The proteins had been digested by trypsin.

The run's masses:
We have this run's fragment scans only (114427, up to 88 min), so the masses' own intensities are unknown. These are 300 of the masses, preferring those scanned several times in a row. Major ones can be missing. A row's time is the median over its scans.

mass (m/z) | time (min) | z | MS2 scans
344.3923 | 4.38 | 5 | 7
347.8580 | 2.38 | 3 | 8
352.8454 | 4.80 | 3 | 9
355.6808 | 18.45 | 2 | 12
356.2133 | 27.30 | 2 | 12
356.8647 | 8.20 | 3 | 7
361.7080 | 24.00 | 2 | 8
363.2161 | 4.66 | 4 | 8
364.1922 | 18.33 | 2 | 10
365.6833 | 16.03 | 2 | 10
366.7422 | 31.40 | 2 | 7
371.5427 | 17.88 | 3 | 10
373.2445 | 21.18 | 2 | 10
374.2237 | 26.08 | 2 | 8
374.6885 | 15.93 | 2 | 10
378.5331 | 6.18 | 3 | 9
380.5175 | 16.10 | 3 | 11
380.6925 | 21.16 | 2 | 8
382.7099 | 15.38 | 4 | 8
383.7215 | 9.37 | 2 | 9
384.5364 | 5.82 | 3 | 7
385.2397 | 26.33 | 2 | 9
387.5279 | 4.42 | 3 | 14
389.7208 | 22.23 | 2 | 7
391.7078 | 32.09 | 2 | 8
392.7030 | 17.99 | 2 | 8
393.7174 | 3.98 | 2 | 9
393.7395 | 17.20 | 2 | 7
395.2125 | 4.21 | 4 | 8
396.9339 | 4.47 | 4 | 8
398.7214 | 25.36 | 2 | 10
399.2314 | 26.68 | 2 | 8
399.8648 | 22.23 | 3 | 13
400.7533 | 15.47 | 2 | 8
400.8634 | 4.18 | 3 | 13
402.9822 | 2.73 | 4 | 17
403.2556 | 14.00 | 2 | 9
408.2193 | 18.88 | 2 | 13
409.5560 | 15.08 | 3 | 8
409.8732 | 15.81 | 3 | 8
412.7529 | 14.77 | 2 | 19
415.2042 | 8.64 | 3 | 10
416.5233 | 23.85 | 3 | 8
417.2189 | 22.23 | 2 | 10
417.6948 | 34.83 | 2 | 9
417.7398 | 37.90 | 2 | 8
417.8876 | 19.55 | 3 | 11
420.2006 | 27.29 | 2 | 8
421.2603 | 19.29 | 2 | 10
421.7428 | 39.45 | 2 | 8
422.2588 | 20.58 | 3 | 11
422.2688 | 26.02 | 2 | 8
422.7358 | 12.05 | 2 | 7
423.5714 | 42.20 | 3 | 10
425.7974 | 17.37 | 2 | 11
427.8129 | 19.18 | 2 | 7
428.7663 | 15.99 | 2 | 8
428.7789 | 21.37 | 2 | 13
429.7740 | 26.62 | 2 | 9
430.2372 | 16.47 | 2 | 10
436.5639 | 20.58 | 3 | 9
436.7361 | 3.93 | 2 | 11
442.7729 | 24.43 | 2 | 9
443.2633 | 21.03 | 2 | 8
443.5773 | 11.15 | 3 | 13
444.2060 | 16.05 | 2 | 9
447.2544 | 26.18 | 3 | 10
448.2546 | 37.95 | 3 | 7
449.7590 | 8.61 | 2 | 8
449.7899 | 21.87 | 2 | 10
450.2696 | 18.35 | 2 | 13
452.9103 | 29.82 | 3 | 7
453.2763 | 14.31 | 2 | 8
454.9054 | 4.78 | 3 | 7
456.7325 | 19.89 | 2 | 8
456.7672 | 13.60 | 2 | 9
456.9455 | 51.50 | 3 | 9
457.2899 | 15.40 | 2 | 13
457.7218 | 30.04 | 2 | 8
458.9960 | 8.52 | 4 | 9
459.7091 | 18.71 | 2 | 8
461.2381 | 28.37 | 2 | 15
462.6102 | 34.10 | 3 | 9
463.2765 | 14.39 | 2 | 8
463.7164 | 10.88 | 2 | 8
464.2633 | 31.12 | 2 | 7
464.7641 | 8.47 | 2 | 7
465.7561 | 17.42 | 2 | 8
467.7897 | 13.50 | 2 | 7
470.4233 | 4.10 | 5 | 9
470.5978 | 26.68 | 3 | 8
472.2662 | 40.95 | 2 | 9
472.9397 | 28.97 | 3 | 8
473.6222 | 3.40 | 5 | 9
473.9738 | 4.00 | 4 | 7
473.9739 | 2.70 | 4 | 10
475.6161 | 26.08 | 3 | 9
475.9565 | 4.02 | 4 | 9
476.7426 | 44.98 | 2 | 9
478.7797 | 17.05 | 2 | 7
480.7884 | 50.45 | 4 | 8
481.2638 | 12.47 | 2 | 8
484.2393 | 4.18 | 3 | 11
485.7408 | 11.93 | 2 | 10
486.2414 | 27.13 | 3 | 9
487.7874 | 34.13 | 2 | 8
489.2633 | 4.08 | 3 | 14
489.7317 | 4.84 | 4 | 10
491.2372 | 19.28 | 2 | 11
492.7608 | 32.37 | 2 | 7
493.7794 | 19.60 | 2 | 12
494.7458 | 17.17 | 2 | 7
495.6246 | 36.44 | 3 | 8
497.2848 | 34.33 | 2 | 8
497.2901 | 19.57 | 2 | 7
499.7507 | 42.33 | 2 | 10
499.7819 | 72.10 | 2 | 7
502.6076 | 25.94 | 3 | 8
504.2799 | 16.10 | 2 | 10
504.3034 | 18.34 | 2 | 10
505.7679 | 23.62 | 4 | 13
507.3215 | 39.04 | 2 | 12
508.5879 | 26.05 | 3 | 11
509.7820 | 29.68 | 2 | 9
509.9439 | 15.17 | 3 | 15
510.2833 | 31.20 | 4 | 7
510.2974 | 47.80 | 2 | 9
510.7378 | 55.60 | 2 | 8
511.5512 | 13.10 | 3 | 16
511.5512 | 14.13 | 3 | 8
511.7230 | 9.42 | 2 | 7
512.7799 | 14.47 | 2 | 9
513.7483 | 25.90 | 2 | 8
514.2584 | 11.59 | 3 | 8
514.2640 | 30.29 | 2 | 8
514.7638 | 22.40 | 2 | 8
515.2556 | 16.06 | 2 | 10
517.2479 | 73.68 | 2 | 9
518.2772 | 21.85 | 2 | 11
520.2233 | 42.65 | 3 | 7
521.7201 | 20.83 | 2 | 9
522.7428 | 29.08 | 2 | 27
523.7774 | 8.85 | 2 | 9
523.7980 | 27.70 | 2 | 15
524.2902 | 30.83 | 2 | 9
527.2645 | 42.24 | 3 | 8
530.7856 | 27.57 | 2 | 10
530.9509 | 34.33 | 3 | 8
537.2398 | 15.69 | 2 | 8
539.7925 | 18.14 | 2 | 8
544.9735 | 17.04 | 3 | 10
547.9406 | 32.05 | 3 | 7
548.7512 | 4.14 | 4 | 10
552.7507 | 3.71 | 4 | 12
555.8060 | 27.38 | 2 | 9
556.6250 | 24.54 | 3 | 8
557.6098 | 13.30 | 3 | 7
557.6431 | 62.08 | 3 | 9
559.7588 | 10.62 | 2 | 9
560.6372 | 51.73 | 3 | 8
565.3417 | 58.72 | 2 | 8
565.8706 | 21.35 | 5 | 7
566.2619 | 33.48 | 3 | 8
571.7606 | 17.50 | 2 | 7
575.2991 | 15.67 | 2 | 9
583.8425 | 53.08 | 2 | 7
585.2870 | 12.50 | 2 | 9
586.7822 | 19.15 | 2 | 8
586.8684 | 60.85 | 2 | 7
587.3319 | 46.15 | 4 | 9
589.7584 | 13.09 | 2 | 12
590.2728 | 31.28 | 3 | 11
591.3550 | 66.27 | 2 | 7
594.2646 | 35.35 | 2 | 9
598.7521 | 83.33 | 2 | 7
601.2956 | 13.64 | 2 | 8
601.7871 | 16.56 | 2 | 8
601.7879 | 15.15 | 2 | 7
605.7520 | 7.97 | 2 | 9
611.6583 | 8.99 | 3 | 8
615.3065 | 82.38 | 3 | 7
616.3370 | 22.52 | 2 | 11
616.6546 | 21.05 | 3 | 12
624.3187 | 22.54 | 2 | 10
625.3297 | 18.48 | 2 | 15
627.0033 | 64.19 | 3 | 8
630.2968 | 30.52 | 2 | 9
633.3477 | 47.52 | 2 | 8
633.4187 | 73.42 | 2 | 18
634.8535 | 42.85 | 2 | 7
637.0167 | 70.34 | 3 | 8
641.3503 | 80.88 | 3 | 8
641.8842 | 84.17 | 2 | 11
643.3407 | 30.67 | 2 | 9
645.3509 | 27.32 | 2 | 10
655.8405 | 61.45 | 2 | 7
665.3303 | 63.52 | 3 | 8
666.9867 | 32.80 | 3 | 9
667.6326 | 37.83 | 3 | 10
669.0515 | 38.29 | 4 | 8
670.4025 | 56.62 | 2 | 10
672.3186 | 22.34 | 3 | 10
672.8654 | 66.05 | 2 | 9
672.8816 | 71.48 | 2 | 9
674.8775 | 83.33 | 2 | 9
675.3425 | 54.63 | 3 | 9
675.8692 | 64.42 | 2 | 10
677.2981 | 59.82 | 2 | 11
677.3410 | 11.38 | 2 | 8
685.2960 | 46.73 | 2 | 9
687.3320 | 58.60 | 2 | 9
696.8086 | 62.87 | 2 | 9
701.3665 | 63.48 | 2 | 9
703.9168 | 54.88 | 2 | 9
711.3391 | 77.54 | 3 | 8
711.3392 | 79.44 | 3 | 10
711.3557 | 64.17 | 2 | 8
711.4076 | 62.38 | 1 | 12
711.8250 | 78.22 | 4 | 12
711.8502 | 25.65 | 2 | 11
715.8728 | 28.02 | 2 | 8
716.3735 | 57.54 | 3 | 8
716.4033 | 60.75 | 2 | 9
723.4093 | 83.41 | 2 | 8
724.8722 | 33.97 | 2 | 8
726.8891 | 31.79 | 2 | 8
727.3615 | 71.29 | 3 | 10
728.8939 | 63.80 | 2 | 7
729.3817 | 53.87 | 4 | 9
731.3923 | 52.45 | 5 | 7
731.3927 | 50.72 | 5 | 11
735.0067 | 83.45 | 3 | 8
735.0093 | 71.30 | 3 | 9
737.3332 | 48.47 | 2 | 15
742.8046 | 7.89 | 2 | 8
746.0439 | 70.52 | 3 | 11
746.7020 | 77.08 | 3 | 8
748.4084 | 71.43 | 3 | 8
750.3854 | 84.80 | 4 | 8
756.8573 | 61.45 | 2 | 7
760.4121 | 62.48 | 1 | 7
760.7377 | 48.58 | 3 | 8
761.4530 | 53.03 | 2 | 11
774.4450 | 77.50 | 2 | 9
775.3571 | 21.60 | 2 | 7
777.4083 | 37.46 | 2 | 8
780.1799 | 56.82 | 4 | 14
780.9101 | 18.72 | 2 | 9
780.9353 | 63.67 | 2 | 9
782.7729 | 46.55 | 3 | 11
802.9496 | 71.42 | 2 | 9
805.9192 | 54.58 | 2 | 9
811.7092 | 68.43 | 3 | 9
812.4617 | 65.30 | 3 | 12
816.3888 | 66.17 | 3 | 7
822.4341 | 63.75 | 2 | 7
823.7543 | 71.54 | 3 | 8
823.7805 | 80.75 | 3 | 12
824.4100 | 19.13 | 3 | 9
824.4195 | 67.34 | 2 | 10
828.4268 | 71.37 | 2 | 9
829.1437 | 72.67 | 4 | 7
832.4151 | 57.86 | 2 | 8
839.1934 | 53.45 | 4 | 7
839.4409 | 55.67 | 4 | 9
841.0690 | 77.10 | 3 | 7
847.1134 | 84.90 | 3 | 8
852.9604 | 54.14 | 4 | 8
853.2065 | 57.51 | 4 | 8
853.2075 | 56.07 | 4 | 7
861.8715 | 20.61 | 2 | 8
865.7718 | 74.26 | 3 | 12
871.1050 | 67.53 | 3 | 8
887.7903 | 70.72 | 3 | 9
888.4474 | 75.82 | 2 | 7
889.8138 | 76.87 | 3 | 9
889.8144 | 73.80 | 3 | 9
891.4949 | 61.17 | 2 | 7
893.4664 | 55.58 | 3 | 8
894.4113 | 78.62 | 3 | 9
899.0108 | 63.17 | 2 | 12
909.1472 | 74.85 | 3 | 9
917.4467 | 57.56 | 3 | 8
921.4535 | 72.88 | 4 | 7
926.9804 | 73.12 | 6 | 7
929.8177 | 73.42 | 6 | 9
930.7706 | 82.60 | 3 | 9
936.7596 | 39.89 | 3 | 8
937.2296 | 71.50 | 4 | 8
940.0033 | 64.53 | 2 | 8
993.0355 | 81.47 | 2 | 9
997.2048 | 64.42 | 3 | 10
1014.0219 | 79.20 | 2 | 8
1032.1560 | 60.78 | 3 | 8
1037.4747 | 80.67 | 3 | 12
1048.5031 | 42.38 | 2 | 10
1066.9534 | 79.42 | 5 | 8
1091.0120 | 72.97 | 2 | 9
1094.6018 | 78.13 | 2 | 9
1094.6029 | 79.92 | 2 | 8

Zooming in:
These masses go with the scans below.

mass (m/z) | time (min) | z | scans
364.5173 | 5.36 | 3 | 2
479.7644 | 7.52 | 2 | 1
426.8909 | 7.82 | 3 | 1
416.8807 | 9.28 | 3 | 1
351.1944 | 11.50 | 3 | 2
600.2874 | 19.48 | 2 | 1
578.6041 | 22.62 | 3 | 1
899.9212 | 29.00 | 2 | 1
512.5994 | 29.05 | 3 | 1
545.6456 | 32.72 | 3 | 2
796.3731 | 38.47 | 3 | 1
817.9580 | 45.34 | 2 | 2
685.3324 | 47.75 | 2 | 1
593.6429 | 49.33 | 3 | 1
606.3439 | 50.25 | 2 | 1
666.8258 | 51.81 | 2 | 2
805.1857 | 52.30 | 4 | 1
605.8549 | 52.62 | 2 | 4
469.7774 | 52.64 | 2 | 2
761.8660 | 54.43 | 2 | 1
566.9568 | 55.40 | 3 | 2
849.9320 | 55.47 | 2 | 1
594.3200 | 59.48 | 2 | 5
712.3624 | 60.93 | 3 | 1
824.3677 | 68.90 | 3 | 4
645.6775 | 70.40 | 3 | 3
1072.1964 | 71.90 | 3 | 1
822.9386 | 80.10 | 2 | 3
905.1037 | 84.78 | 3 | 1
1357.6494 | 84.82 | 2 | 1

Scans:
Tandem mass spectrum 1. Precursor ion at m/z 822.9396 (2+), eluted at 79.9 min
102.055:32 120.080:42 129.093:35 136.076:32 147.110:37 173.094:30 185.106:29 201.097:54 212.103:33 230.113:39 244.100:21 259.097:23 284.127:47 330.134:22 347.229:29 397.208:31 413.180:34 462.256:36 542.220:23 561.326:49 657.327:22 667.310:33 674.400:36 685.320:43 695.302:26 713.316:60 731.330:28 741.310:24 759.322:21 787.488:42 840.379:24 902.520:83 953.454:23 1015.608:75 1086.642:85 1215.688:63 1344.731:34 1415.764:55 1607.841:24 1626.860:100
What each peak is: 102.06 is immonium E | 173.09 is int. TA | 212.10 is b2-H2O | 230.11 is b2 | 284.13 is b3-NH3 | 347.23 is y3 | 462.26 is y4 | 561.33 is y5 | 674.40 is y6 | 787.49 is y7 | 840.38 is b8-H2O | 902.52 is y8 | 953.45 is b9-H2O | 1015.61 is y9 | 1086.64 is y10 | 1215.69 is y11 | 1344.73 is y12 | 1415.76 is y13
Proposed peptide: QTAEEALDLIVDSIK (0.99)

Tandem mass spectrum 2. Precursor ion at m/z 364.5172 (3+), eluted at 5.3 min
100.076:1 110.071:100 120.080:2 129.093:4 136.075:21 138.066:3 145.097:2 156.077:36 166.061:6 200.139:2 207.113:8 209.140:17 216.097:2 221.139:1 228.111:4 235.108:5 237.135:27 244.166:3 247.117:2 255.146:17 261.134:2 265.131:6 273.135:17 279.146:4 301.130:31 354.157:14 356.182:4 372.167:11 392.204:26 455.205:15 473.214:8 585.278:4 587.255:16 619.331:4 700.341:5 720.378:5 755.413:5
What each peak is: 110.07 is immonium H | 136.08 is immonium Y | 138.07 is y1-H2O | 156.08 is y1 | 207.11 is int. YA-CO | 216.10 is int. TN | 235.11 is int. YA | 237.14 is y2-H2O | 255.15 is y2 | 273.14 is a2 | 301.13 is b2 | 354.16 is b3-H2O | 372.17 is b3 | 392.20 is y3 | 455.21 is b4-H2O | 473.21 is b4 | 587.26 is b5 | 619.33 is y5 | 700.34 is b6 | 720.38 is y6
Proposed peptide: HYATNIHVH (0.99)

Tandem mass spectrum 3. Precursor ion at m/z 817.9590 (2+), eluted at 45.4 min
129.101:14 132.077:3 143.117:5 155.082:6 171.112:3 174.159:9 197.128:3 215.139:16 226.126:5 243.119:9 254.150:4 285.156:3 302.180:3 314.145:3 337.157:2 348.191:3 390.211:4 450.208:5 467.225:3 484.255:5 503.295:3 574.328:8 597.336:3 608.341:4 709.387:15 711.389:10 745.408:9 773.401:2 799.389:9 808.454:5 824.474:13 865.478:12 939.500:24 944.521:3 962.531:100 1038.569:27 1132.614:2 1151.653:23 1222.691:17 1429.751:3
What each peak is: 143.12 is a2 | 171.11 is b2 | 285.16 is b3 | 314.15 is int. NQA | 390.21 is y4 | 467.23 is b5-NH3 | 484.26 is b5 | 503.30 is y5 | 574.33 is y6 | 597.34 is b6 | 711.39 is y7 | 824.47 is y8 | 939.50 is y9 | 1038.57 is y10 | 1132.61 is b11 | 1151.65 is y11 | 1222.69 is y12
Proposed peptide: GLNQALVDLHALGSAR (0.90)

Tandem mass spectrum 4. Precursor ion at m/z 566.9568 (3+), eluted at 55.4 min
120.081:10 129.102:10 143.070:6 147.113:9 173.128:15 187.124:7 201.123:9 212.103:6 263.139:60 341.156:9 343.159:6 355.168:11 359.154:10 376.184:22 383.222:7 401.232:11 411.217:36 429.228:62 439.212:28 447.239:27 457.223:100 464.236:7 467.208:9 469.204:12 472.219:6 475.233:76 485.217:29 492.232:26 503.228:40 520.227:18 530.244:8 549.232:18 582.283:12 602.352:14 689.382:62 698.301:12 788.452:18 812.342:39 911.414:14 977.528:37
What each peak is: 129.10 is y1-H2O | 147.11 is y1 | 212.10 is b2 | 343.16 is int. LND | 359.15 is y3-NH3 | 376.18 is y3 | 469.20 is b4 | 582.28 is b5 | 602.35 is y5 | 689.38 is y6 | 698.30 is int. PEQLDD | 788.45 is y7 | 812.34 is b7 | 911.41 is b8
Proposed peptide: NPEQLDDVVSILNDK (0.99)

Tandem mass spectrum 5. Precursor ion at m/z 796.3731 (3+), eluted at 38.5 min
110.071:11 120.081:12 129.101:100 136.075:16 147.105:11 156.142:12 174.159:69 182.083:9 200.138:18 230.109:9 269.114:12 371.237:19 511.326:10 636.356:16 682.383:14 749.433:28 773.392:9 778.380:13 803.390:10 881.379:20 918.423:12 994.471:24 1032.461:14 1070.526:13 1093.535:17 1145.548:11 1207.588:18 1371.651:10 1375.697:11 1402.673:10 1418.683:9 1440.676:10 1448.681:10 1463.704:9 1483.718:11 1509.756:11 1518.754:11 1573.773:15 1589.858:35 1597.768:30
What each peak is: 136.08 is immonium Y | 371.24 is y3 | 803.39 is y7 | 881.38 is b7 | 918.42 is y8 | 994.47 is b8 | 1032.46 is y9 | 1093.54 is b9 | 1145.55 is y10
Proposed peptide: YGYRPEDIVM[+15.9949]LNDDTTDPVR with an M+2 precursor (0.90)

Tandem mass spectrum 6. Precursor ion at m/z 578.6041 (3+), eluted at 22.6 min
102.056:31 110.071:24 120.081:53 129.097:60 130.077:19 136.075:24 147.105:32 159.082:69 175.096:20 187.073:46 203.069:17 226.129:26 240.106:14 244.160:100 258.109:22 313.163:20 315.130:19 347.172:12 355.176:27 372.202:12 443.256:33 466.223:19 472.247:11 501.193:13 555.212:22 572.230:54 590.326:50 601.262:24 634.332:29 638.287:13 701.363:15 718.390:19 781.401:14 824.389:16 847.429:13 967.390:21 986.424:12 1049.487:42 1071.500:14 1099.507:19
What each peak is: 102.06 is immonium E | 120.08 is immonium F | 187.07 is b2 | 258.11 is b3 | 315.13 is int. AEN | 347.17 is int. QFA | 443.26 is y4 | 501.19 is b5 | 555.21 is b6-NH3 | 572.23 is b6 | 590.33 is y5 | 701.36 is y6-NH3 | 718.39 is y6 | 847.43 is y7 | 1049.49 is y9
Proposed peptide: DAAENAISDEQFAQPK (0.99)

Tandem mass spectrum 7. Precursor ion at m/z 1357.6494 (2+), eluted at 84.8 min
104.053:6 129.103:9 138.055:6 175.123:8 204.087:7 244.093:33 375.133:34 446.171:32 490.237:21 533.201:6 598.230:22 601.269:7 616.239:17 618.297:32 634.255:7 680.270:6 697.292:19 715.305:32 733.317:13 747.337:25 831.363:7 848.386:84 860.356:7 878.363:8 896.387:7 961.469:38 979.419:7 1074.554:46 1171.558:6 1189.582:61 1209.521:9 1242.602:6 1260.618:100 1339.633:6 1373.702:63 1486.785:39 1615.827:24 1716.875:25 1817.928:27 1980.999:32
What each peak is: 104.05 is immonium M | 244.09 is b2 | 375.13 is b3 | 446.17 is b4 | 490.24 is y4 | 533.20 is b5 | 601.27 is y5-NH3 | 616.24 is b6-H2O | 618.30 is y5 | 634.26 is b6 | 715.31 is b7-H2O | 733.32 is b7 | 747.34 is y6 | 831.36 is y7-NH3 | 848.39 is y7 | 896.39 is b8 | 961.47 is y8 | 979.42 is b9-H2O | 1074.55 is y9 | 1189.58 is y10 | 1242.60 is y11-H2O | 1260.62 is y11 | 1373.70 is y12 | 1486.79 is y13 | 1615.83 is y14 | 1716.88 is y15 | 1817.93 is y16 | 1981.00 is y17
Proposed peptide: NEMASTVYTTELLADLITEQSNNR with an M+1 precursor (0.99)

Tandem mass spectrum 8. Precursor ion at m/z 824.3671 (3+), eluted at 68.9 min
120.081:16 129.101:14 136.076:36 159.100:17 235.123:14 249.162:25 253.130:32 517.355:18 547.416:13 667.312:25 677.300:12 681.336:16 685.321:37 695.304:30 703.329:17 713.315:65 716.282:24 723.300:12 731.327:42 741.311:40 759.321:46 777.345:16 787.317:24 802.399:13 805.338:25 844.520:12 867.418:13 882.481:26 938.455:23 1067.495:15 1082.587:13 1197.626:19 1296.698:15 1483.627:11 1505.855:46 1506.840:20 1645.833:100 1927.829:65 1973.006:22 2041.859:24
What each peak is: 120.08 is immonium F | 129.10 is y1-H2O | 136.08 is immonium Y | 681.34 is y5 | 867.42 is y6 | 938.46 is y7 | 1067.50 is y8 | 1483.63 is y11 | 1927.83 is y15
Proposed peptide: VSIEDPFAEDDWEAWSHFYK (0.90)

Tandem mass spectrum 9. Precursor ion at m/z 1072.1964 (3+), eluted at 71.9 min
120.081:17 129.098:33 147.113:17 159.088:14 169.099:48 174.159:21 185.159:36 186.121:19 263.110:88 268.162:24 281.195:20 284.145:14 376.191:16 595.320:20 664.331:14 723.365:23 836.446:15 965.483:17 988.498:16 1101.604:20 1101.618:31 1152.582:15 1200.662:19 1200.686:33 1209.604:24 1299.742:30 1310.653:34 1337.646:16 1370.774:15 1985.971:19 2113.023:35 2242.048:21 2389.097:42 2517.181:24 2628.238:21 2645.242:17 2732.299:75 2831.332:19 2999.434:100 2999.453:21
What each peak is: 120.08 is immonium F | 147.11 is y1 | 1337.65 is y11 | 2113.02 is y19 | 2242.05 is y20 | 2389.10 is y21 | 2517.18 is y22 | 2628.24 is y23-NH3 | 2645.24 is y23 | 2732.30 is y24 | 2831.33 is y25 | 2999.43 is y27
Proposed peptide: IVPAVSQQFEGAGNSNFKDDFESWLNLAK with an M+3 precursor (0.90)

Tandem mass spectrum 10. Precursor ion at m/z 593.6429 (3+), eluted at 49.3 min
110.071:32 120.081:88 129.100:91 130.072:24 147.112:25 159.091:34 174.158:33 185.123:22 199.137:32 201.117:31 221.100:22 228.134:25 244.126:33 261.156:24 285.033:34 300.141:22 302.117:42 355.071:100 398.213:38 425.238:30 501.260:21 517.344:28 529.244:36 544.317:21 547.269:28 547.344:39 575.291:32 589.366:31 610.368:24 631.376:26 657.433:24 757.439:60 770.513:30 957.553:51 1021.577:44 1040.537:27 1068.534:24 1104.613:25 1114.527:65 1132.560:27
What each peak is: 110.07 is immonium H | 120.08 is immonium F | 147.11 is y1 | 228.13 is b2 | 244.13 is y2-NH3 | 261.16 is y2 | 398.21 is y3 | 610.37 is y5 | 757.44 is y6 | 957.55 is y8 | 1104.61 is y9
Proposed peptide: LNEDTTFSIFVLHNK with an M+1 precursor (0.99)

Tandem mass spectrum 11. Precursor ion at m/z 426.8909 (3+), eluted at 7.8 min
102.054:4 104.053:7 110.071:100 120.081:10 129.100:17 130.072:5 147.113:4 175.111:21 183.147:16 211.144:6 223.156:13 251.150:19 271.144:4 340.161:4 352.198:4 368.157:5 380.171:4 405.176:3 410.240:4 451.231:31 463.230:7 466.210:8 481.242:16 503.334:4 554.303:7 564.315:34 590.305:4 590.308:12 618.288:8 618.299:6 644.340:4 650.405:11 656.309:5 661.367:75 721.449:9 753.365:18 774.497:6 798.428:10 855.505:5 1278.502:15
What each peak is: 102.05 is immonium E | 110.07 is immonium H | 120.08 is immonium F | 211.14 is int. PL | 223.16 is a2 | 251.15 is b2 | 352.20 is b3 | 368.16 is int. TEH | 451.23 is y3 | 463.23 is b4-H2O | 481.24 is b4 | 564.32 is y4 | 590.31 is a5 | 618.30 is b5 | 644.34 is y5-NH3 | 661.37 is y5 | 798.43 is y6
Proposed peptide: HLTEHPLFER (0.99)

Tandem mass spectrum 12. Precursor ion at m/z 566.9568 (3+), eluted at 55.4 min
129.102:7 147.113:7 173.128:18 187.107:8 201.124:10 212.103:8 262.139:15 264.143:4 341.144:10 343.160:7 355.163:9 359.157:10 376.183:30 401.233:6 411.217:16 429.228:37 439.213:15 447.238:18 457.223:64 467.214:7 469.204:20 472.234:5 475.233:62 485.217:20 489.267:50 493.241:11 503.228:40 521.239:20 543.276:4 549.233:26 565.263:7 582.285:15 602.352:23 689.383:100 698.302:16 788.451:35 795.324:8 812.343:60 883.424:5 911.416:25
The same precursor as scan 4 and at about the same time. Recurring here: scan 4's b5, b7, b8, y1, y3, y5, y6 and y7.
What each peak is: 129.10 is y1-H2O | 147.11 is y1 | 173.13 is int. SI-CO | 187.11 is int. VS | 201.12 is int. SI | 212.10 is b2 | 262.14 is y2 | 341.14 is b3 | 343.16 is int. LND | 355.16 is int. PEQ | 359.16 is y3-NH3 | 376.18 is y3 | 469.20 is b4 | 489.27 is y4 | 565.26 is b5-NH3 | 582.29 is b5 | 602.35 is y5 | 689.38 is y6 | 698.30 is int. PEQLDD | 788.45 is y7 | 812.34 is b7 | 911.42 is b8
Proposed peptide: NPEQLDDVVSILNDK (0.99)

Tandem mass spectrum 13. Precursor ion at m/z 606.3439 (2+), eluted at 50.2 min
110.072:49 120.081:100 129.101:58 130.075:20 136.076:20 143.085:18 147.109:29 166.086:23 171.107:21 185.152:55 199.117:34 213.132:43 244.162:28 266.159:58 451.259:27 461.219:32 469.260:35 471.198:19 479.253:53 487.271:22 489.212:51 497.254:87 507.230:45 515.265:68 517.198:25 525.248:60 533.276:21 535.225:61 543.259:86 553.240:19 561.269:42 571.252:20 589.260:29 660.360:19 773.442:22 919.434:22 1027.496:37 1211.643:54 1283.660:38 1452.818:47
What each peak is: 129.10 is y1-H2O | 660.36 is y6 | 773.44 is y7
Proposed peptide: LPDILN[+0.9840]DAVLK (0.55); or another sequence or form (0.45)

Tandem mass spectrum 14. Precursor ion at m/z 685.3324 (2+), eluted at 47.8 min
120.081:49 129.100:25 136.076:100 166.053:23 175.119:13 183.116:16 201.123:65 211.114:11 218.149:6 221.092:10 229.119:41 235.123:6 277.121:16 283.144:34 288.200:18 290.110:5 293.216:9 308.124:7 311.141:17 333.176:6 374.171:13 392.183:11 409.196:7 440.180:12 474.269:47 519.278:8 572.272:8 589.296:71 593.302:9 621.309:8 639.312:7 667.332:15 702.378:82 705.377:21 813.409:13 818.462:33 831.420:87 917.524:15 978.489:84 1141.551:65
What each peak is: 120.08 is immonium F | 136.08 is immonium Y | 175.12 is y1 | 201.12 is a2 | 229.12 is b2 | 277.12 is int. FE | 283.14 is int. YF-CO | 288.20 is y2 | 311.14 is int. YF | 374.17 is b3-H2O | 392.18 is b3 | 440.18 is int. YFE | 474.27 is y4 | 572.27 is y5-NH3 | 589.30 is y5 | 702.38 is y6 | 813.41 is y7-H2O | 831.42 is y7 | 978.49 is y8 | 1141.55 is y9
Proposed peptide: EVYFELN[+0.9840]GELR (0.99)

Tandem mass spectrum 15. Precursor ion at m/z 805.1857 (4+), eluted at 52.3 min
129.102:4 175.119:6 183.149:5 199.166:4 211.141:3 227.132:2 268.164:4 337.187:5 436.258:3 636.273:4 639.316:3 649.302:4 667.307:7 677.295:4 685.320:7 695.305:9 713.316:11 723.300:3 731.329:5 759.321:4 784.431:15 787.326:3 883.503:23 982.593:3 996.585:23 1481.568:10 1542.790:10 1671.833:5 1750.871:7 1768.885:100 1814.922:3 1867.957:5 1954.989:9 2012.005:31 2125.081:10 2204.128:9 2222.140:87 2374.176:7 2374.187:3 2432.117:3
What each peak is: 175.12 is y1 | 268.16 is int. PLG | 784.43 is b8 | 883.50 is b9 | 996.59 is b10 | 1542.79 is y14 | 1671.83 is y15 | 1750.87 is y16-H2O | 1768.89 is y16 | 1867.96 is y17 | 1954.99 is y18 | 2012.01 is y19 | 2125.08 is y20 | 2204.13 is y21-H2O | 2222.14 is y21
Proposed peptide: KASLNVGNVLPLGSVPEGTIISNVEERPGDR (0.90)

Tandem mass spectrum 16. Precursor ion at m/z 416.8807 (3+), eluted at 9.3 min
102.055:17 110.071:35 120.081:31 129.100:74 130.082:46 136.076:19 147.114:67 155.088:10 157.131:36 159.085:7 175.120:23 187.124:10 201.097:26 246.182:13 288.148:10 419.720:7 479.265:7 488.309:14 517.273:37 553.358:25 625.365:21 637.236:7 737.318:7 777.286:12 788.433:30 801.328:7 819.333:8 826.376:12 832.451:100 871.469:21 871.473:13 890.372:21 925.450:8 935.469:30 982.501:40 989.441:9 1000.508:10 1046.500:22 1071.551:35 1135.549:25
What each peak is: 102.06 is immonium E | 110.07 is immonium H | 136.08 is immonium Y | 147.11 is y1 | 246.18 is y2 | 479.27 is int. HELV | 488.31 is y4 | 625.37 is y5 | 788.43 is y6 | 826.38 is b7-CH4SO | 871.47 is y7-CH4SO | 890.37 is b7 | 935.47 is y7 | 1000.51 is y8-CH4SO | 1046.50 is y8-H2O | 1071.55 is y9-CH4SO | 1135.55 is y9
Proposed peptide: LAEM[+15.9949]YHELVK (0.99)

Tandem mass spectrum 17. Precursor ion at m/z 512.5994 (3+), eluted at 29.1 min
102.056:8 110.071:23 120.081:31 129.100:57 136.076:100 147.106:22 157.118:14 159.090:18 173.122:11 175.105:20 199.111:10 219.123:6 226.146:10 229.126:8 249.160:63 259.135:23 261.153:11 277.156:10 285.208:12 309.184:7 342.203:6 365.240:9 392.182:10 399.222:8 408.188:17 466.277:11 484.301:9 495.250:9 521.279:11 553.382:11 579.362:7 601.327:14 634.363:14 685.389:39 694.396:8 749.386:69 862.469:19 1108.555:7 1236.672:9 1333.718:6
What each peak is: 136.08 is immonium Y | 159.09 is immonium W | 342.20 is int. LDL | 392.18 is int. DLY | 466.28 is y3 | 579.36 is y4 | 694.40 is y5 | 1236.67 is y9 | 1333.72 is y10
Proposed peptide: DSPKWDLDLYKR (0.90)

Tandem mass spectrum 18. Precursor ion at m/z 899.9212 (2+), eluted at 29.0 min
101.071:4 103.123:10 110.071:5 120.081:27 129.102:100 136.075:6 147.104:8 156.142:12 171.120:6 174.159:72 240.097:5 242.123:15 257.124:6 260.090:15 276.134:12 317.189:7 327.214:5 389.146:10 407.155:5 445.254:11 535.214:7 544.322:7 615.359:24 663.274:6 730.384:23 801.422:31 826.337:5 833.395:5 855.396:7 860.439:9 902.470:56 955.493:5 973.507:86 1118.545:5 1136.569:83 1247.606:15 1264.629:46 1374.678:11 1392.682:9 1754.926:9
What each peak is: 101.07 is immonium Q | 120.08 is immonium F | 136.08 is immonium Y | 257.12 is int. QQ | 260.09 is b3 | 276.13 is int. FQ | 317.19 is y3 | 389.15 is b4-H2O | 407.16 is b4 | 445.25 is y4 | 535.21 is b5 | 544.32 is y5 | 615.36 is y6 | 663.27 is b6 | 730.38 is y7 | 801.42 is y8 | 826.34 is b7 | 833.40 is y16-H2O++ | 902.47 is y9 | 955.49 is y10-H2O | 973.51 is y10 | 1136.57 is y11 | 1247.61 is y12-NH3 | 1264.63 is y12 | 1374.68 is y13-H2O | 1392.68 is y13
Proposed peptide: DGSFQQYATADAVQAAR (0.99)

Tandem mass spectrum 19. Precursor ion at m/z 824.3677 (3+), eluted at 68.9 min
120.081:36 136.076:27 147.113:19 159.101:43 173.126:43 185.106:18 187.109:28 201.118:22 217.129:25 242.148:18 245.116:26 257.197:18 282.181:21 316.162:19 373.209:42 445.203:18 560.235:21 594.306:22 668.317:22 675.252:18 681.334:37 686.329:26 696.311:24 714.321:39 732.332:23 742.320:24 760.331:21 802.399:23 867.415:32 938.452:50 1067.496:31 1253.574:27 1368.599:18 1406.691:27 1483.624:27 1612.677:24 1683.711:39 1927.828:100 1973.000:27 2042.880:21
The same precursor as scan 8 and at about the same time. The peaks in common include scan 8's y5, y6, y7, y8, y11 and y15.
What each peak is: 120.08 is immonium F | 136.08 is immonium Y | 147.11 is y1 | 187.11 is b2 | 282.18 is b3-H2O | 560.24 is int. PFAED | 594.31 is y4 | 681.33 is y5 | 742.32 is y11++ | 867.42 is y6 | 938.45 is y7 | 1067.50 is y8 | 1253.57 is y9 | 1368.60 is y10 | 1483.62 is y11 | 1612.68 is y12 | 1683.71 is y13 | 1927.83 is y15 | 2042.88 is y16
Proposed peptide: VSIEDPFAEDDWEAWSHFYK (0.99)

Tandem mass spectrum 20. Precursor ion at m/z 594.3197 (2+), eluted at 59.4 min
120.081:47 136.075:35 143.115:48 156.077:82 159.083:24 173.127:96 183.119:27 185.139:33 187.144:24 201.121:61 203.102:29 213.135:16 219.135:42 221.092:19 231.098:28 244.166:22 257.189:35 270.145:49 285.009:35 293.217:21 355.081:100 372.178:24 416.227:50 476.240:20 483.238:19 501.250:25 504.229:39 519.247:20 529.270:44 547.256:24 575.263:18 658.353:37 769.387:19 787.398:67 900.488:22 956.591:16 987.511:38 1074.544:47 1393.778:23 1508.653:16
What each peak is: 120.08 is immonium F | 156.08 is y1 | 173.13 is a2 | 201.12 is b2 | 270.15 is b3-H2O | 372.18 is int. IEE | 416.23 is y3 | 519.25 is int. EEIF | 658.35 is y5 | 769.39 is y6-H2O | 787.40 is y6 | 900.49 is y7 | 987.51 is y8 | 1074.54 is y9
Proposed peptide: ISSIEEIFLH (0.99)

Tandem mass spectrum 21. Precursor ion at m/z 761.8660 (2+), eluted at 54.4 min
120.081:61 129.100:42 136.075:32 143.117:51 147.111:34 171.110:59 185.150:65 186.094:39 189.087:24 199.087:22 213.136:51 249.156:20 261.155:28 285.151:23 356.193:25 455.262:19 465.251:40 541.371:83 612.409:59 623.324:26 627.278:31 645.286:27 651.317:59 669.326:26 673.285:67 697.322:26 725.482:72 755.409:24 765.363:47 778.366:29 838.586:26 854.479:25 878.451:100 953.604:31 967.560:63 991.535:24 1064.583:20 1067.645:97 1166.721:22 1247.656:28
What each peak is: 120.08 is immonium F | 147.11 is y1 | 189.09 is a2 | 261.16 is y2 | 465.25 is y4 | 627.28 is b6-H2O | 645.29 is b6 | 651.32 is y5 | 765.36 is y6 | 878.45 is y7 | 991.54 is y8
Proposed peptide: DTSNNILNWGFNK (0.99)
Probably mixed in: AVANVNDIIAPALIK (2+), giving 356.19 is b4 | 455.26 is b5 | 541.37 is y5 | 612.41 is y6 | 953.60 is y9 | 1067.65 is y10

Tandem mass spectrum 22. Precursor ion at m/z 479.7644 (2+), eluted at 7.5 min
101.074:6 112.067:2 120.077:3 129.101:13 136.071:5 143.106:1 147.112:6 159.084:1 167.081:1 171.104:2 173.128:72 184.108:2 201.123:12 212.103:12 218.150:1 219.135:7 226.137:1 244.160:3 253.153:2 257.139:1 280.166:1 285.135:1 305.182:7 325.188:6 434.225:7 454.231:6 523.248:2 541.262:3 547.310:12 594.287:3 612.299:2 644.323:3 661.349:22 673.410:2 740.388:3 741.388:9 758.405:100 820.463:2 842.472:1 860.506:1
What each peak is: 129.10 is y1-H2O | 147.11 is y1 | 173.13 is a2 | 184.11 is int. PN-CO | 201.12 is b2 | 212.10 is int. PN | 218.15 is y2 | 280.17 is b3-H2O | 305.18 is y3 | 325.19 is int. PNI | 434.23 is y4 | 454.23 is int. PNIE | 541.26 is int. PNIES | 547.31 is y5 | 612.30 is int. PNIESA | 644.32 is y6-NH3 | 661.35 is y6 | 740.39 is y7-H2O | 758.41 is y7
Proposed peptide: TVPNIESAK (0.99)

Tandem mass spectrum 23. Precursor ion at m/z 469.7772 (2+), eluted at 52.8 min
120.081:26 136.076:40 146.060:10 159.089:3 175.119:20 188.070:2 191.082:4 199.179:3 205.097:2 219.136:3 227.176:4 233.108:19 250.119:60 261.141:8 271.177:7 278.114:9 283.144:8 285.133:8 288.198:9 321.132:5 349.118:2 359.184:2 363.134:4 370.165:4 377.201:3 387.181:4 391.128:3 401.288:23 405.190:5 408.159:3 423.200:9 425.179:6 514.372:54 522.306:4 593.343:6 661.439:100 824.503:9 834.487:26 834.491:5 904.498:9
What each peak is: 120.08 is immonium F | 136.08 is immonium Y | 175.12 is y1 | 199.18 is int. LL-CO | 227.18 is int. LL | 250.12 is a2 | 271.18 is y2-NH3 | 278.11 is b2 | 401.29 is y3 | 408.16 is b3-NH3 | 425.18 is b3 | 514.37 is y4 | 661.44 is y5 | 824.50 is y6
Proposed peptide: NYFLLLR (0.99)

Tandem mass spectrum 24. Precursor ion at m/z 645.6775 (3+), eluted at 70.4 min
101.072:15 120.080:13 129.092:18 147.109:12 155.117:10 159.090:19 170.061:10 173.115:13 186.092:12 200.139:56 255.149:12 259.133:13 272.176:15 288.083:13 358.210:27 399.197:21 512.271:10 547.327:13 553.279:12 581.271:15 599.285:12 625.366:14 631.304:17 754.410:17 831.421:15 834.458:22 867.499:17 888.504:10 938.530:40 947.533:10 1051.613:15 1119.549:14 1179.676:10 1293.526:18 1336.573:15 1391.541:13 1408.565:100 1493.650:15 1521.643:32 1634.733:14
What each peak is: 101.07 is immonium Q | 200.14 is a2 | 288.08 is int. DDG | 399.20 is y3 | 625.37 is y5 | 754.41 is y6 | 867.50 is y7 | 938.53 is y8 | 1051.61 is y9 | 1179.68 is y10
Proposed peptide: NIDDGIQQIAIELIHDK (0.90)

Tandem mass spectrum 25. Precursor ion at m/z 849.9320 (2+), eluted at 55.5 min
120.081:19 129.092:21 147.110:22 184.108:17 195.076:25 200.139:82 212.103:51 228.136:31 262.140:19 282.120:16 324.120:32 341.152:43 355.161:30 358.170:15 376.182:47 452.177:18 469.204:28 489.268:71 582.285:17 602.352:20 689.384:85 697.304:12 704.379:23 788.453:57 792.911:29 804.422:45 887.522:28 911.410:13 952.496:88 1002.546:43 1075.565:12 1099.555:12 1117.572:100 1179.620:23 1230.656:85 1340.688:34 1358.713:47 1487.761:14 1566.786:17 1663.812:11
The same neutral mass as scan 4, at another charge and at about the same time. Recurring here: scan 4's b4, b5, b8, y1, y3, y5, y6 and y7.
What each peak is: 147.11 is y1 | 184.11 is a2 | 195.08 is b2-NH3 | 200.14 is int. LN-CO | 212.10 is b2 | 228.14 is int. LN | 262.14 is y2 | 324.12 is b3-NH3 | 355.16 is int. PEQ | 358.17 is y3-H2O | 376.18 is y3 | 452.18 is b4-NH3 | 469.20 is b4 | 489.27 is y4 | 582.29 is b5 | 602.35 is y5 | 689.38 is y6 | 788.45 is y7 | 792.91 is y14++ | 887.52 is y8 | 911.41 is b8 | 1002.55 is y9 | 1099.56 is y10-H2O | 1117.57 is y10 | 1230.66 is y11 | 1358.71 is y12 | 1487.76 is y13 | 1566.79 is y14-H2O
Proposed peptide: NPEQLDDVVSILNDK (0.99)

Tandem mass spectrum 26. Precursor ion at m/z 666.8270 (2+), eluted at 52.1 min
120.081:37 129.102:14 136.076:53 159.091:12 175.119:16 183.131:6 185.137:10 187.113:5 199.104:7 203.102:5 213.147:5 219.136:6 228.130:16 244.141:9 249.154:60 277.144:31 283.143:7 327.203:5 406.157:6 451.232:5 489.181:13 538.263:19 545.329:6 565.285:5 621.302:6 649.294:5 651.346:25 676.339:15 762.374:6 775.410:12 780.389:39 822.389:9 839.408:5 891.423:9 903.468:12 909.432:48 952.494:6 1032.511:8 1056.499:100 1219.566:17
What each peak is: 120.08 is immonium F | 136.08 is immonium Y | 175.12 is y1 | 451.23 is y3 | 538.26 is y4 | 651.35 is y5 | 762.37 is y6-H2O | 780.39 is y6 | 891.42 is y7-H2O | 909.43 is y7 | 1056.50 is y8 | 1219.57 is y9
Proposed peptide: LYFEELSFER (0.99)
Probably mixed in: FGPEQVWDSIR (2+), giving 676.34 is y5 | 775.41 is y6 | 903.47 is y7 | 1032.51 is y8

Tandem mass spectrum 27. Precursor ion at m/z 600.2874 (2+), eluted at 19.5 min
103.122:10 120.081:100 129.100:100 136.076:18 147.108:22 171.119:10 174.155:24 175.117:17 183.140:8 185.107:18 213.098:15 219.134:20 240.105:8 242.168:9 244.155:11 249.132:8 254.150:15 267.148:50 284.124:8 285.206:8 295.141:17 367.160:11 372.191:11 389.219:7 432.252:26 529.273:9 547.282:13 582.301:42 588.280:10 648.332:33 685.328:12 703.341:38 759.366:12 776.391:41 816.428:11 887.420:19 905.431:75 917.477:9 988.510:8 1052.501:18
What each peak is: 120.08 is immonium F | 175.12 is y1 | 267.15 is a2 | 295.14 is b2 | 432.25 is y4 | 529.27 is y5-H2O | 547.28 is y5 | 648.33 is y6 | 759.37 is y7-NH3 | 776.39 is y7 | 887.42 is y8-H2O | 905.43 is y8 | 1052.50 is y9
Proposed peptide: FFEQTDSGLR (0.99)

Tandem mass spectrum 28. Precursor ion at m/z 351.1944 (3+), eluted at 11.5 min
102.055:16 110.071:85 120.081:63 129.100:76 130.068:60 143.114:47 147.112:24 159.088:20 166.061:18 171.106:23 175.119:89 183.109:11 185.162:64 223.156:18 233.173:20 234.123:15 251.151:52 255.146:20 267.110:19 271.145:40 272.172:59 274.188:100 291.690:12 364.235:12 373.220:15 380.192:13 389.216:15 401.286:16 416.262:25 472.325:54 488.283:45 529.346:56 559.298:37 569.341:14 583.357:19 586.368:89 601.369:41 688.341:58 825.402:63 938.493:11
What each peak is: 102.06 is immonium E | 110.07 is immonium H | 175.12 is y1 | 255.15 is y2-NH3 | 271.15 is y4-H2O++ | 272.17 is y2 | 364.24 is b3 | 373.22 is y3 | 380.19 is int. LHE | 559.30 is y4 | 688.34 is y5 | 825.40 is y6 | 938.49 is y7
Proposed peptide: LLHEWTPR (0.99)

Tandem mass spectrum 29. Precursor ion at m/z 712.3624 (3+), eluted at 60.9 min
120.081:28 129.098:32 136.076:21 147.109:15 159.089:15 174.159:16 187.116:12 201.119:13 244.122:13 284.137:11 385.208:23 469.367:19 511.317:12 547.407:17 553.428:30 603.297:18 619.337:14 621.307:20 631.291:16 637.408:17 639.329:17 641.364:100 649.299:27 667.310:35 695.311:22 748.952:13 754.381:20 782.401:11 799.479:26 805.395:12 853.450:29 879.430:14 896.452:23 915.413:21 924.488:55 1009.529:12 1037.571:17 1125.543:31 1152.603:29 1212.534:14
What each peak is: 120.08 is immonium F | 136.08 is immonium Y | 619.34 is b5 | 782.40 is b6 | 879.43 is b7-NH3 | 896.45 is b7 | 915.41 is y7 | 1009.53 is b8 | 1125.54 is y9
Proposed peptide: KVIDYYNLPLTFEEFDK with an M+1 precursor (0.90)

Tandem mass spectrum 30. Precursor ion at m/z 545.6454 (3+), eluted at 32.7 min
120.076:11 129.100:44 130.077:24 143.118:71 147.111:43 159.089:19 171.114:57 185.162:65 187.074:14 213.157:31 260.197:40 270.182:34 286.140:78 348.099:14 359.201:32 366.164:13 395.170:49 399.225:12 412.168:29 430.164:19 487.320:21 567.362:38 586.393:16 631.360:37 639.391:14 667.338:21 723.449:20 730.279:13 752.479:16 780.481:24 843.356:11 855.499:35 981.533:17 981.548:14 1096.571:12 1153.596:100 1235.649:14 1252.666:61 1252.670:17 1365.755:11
What each peak is: 143.12 is a2 | 147.11 is y1 | 171.11 is b2 | 260.20 is y2 | 270.18 is b3 | 487.32 is y5 | 586.39 is y6 | 723.45 is y7 | 780.48 is y8 | 981.55 is y10 | 1096.57 is y11 | 1153.60 is y12 | 1235.65 is y13-NH3 | 1252.67 is y13 | 1365.76 is y14
Proposed peptide: AVVIVGDSNGHVGLGIK (0.99)

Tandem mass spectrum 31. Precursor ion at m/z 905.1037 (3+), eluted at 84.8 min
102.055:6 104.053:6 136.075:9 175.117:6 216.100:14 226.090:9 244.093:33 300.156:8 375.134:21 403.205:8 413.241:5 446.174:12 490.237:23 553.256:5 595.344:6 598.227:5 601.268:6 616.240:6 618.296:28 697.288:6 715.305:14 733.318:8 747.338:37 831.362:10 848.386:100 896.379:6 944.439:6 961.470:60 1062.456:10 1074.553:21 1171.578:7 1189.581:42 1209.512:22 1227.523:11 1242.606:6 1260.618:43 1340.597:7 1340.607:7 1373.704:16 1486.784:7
What each peak is: 102.06 is immonium E | 104.05 is immonium M | 136.08 is immonium Y | 175.12 is y1 | 216.10 is a2 | 244.09 is b2 | 300.16 is int. LAD | 375.13 is b3 | 403.21 is y3 | 413.24 is int. LLAD | 446.17 is b4 | 490.24 is y4 | 601.27 is y5-NH3 | 616.24 is b6-H2O | 618.30 is y5 | 715.31 is b7-H2O | 733.32 is b7 | 747.34 is y6 | 831.36 is y7-NH3 | 848.39 is y7 | 896.38 is b8 | 944.44 is y8-NH3 | 961.47 is y8 | 1074.55 is y9 | 1171.58 is y10-H2O | 1189.58 is y10 | 1209.51 is b11-H2O | 1227.52 is b11 | 1242.61 is y11-H2O | 1260.62 is y11 | 1340.61 is b12 | 1373.70 is y12 | 1486.78 is y13
Proposed peptide: NEMASTVYTTELLADLITEQSNNR (0.99)

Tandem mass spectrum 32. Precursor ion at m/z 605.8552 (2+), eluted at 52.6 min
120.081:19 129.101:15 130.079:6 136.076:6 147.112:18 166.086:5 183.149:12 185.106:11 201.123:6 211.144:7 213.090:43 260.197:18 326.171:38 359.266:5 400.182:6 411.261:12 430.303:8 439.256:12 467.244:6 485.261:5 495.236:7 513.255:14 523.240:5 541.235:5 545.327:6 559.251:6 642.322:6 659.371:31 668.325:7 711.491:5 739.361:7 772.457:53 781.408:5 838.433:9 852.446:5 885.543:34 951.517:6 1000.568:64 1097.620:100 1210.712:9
What each peak is: 129.10 is y1-H2O | 147.11 is y1 | 183.15 is a2 | 211.14 is b2 | 260.20 is y2 | 326.17 is b3 | 359.27 is y3 | 400.18 is int. NDAV | 411.26 is a4 | 430.30 is y4 | 439.26 is b4 | 545.33 is y5 | 659.37 is y6 | 668.33 is int. PDILND | 772.46 is y7 | 781.41 is b7 | 852.45 is b8 | 885.54 is y8 | 951.52 is b9 | 1000.57 is y9 | 1097.62 is y10 | 1210.71 is parent
Proposed peptide: LPDILNDAVLK (0.99)

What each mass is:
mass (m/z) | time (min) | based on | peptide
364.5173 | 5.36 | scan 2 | HYATNIHVH
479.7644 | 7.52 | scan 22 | TVPNIESAK
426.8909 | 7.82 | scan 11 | HLTEHPLFER
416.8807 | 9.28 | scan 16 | LAEM[+15.9949]YHELVK
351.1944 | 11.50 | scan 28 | LLHEWTPR
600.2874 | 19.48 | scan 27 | FFEQTDSGLR
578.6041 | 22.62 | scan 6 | DAAENAISDEQFAQPK
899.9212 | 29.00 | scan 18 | DGSFQQYATADAVQAAR
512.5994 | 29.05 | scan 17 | DSPKWDLDLYKR
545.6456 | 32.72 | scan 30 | AVVIVGDSNGHVGLGIK
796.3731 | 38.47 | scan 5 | YGYRPEDIVM[+15.9949]LNDDTTDPVR with an M+2 precursor
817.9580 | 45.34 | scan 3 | GLNQALVDLHALGSAR
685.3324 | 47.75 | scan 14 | EVYFELN[+0.9840]GELR
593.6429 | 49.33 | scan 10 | LNEDTTFSIFVLHNK with an M+1 precursor
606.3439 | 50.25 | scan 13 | LPDILN[+0.9840]DAVLK (uncertain)
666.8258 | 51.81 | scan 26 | LYFEELSFER
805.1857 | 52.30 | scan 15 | KASLNVGNVLPLGSVPEGTIISNVEERPGDR
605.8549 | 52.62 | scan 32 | LPDILNDAVLK
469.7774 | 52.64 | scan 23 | NYFLLLR
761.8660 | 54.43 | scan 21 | DTSNNILNWGFNK
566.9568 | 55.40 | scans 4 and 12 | NPEQLDDVVSILNDK
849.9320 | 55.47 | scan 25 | NPEQLDDVVSILNDK
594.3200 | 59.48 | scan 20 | ISSIEEIFLH
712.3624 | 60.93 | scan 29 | KVIDYYNLPLTFEEFDK with an M+1 precursor
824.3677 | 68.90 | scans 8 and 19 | VSIEDPFAEDDWEAWSHFYK
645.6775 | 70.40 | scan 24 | NIDDGIQQIAIELIHDK
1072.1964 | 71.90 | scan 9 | IVPAVSQQFEGAGNSNFKDDFESWLNLAK with an M+3 precursor
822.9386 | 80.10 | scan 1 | QTAEEALDLIVDSIK
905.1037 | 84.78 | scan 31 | NEMASTVYTTELLADLITEQSNNR
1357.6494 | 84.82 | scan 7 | NEMASTVYTTELLADLITEQSNNR with an M+1 precursor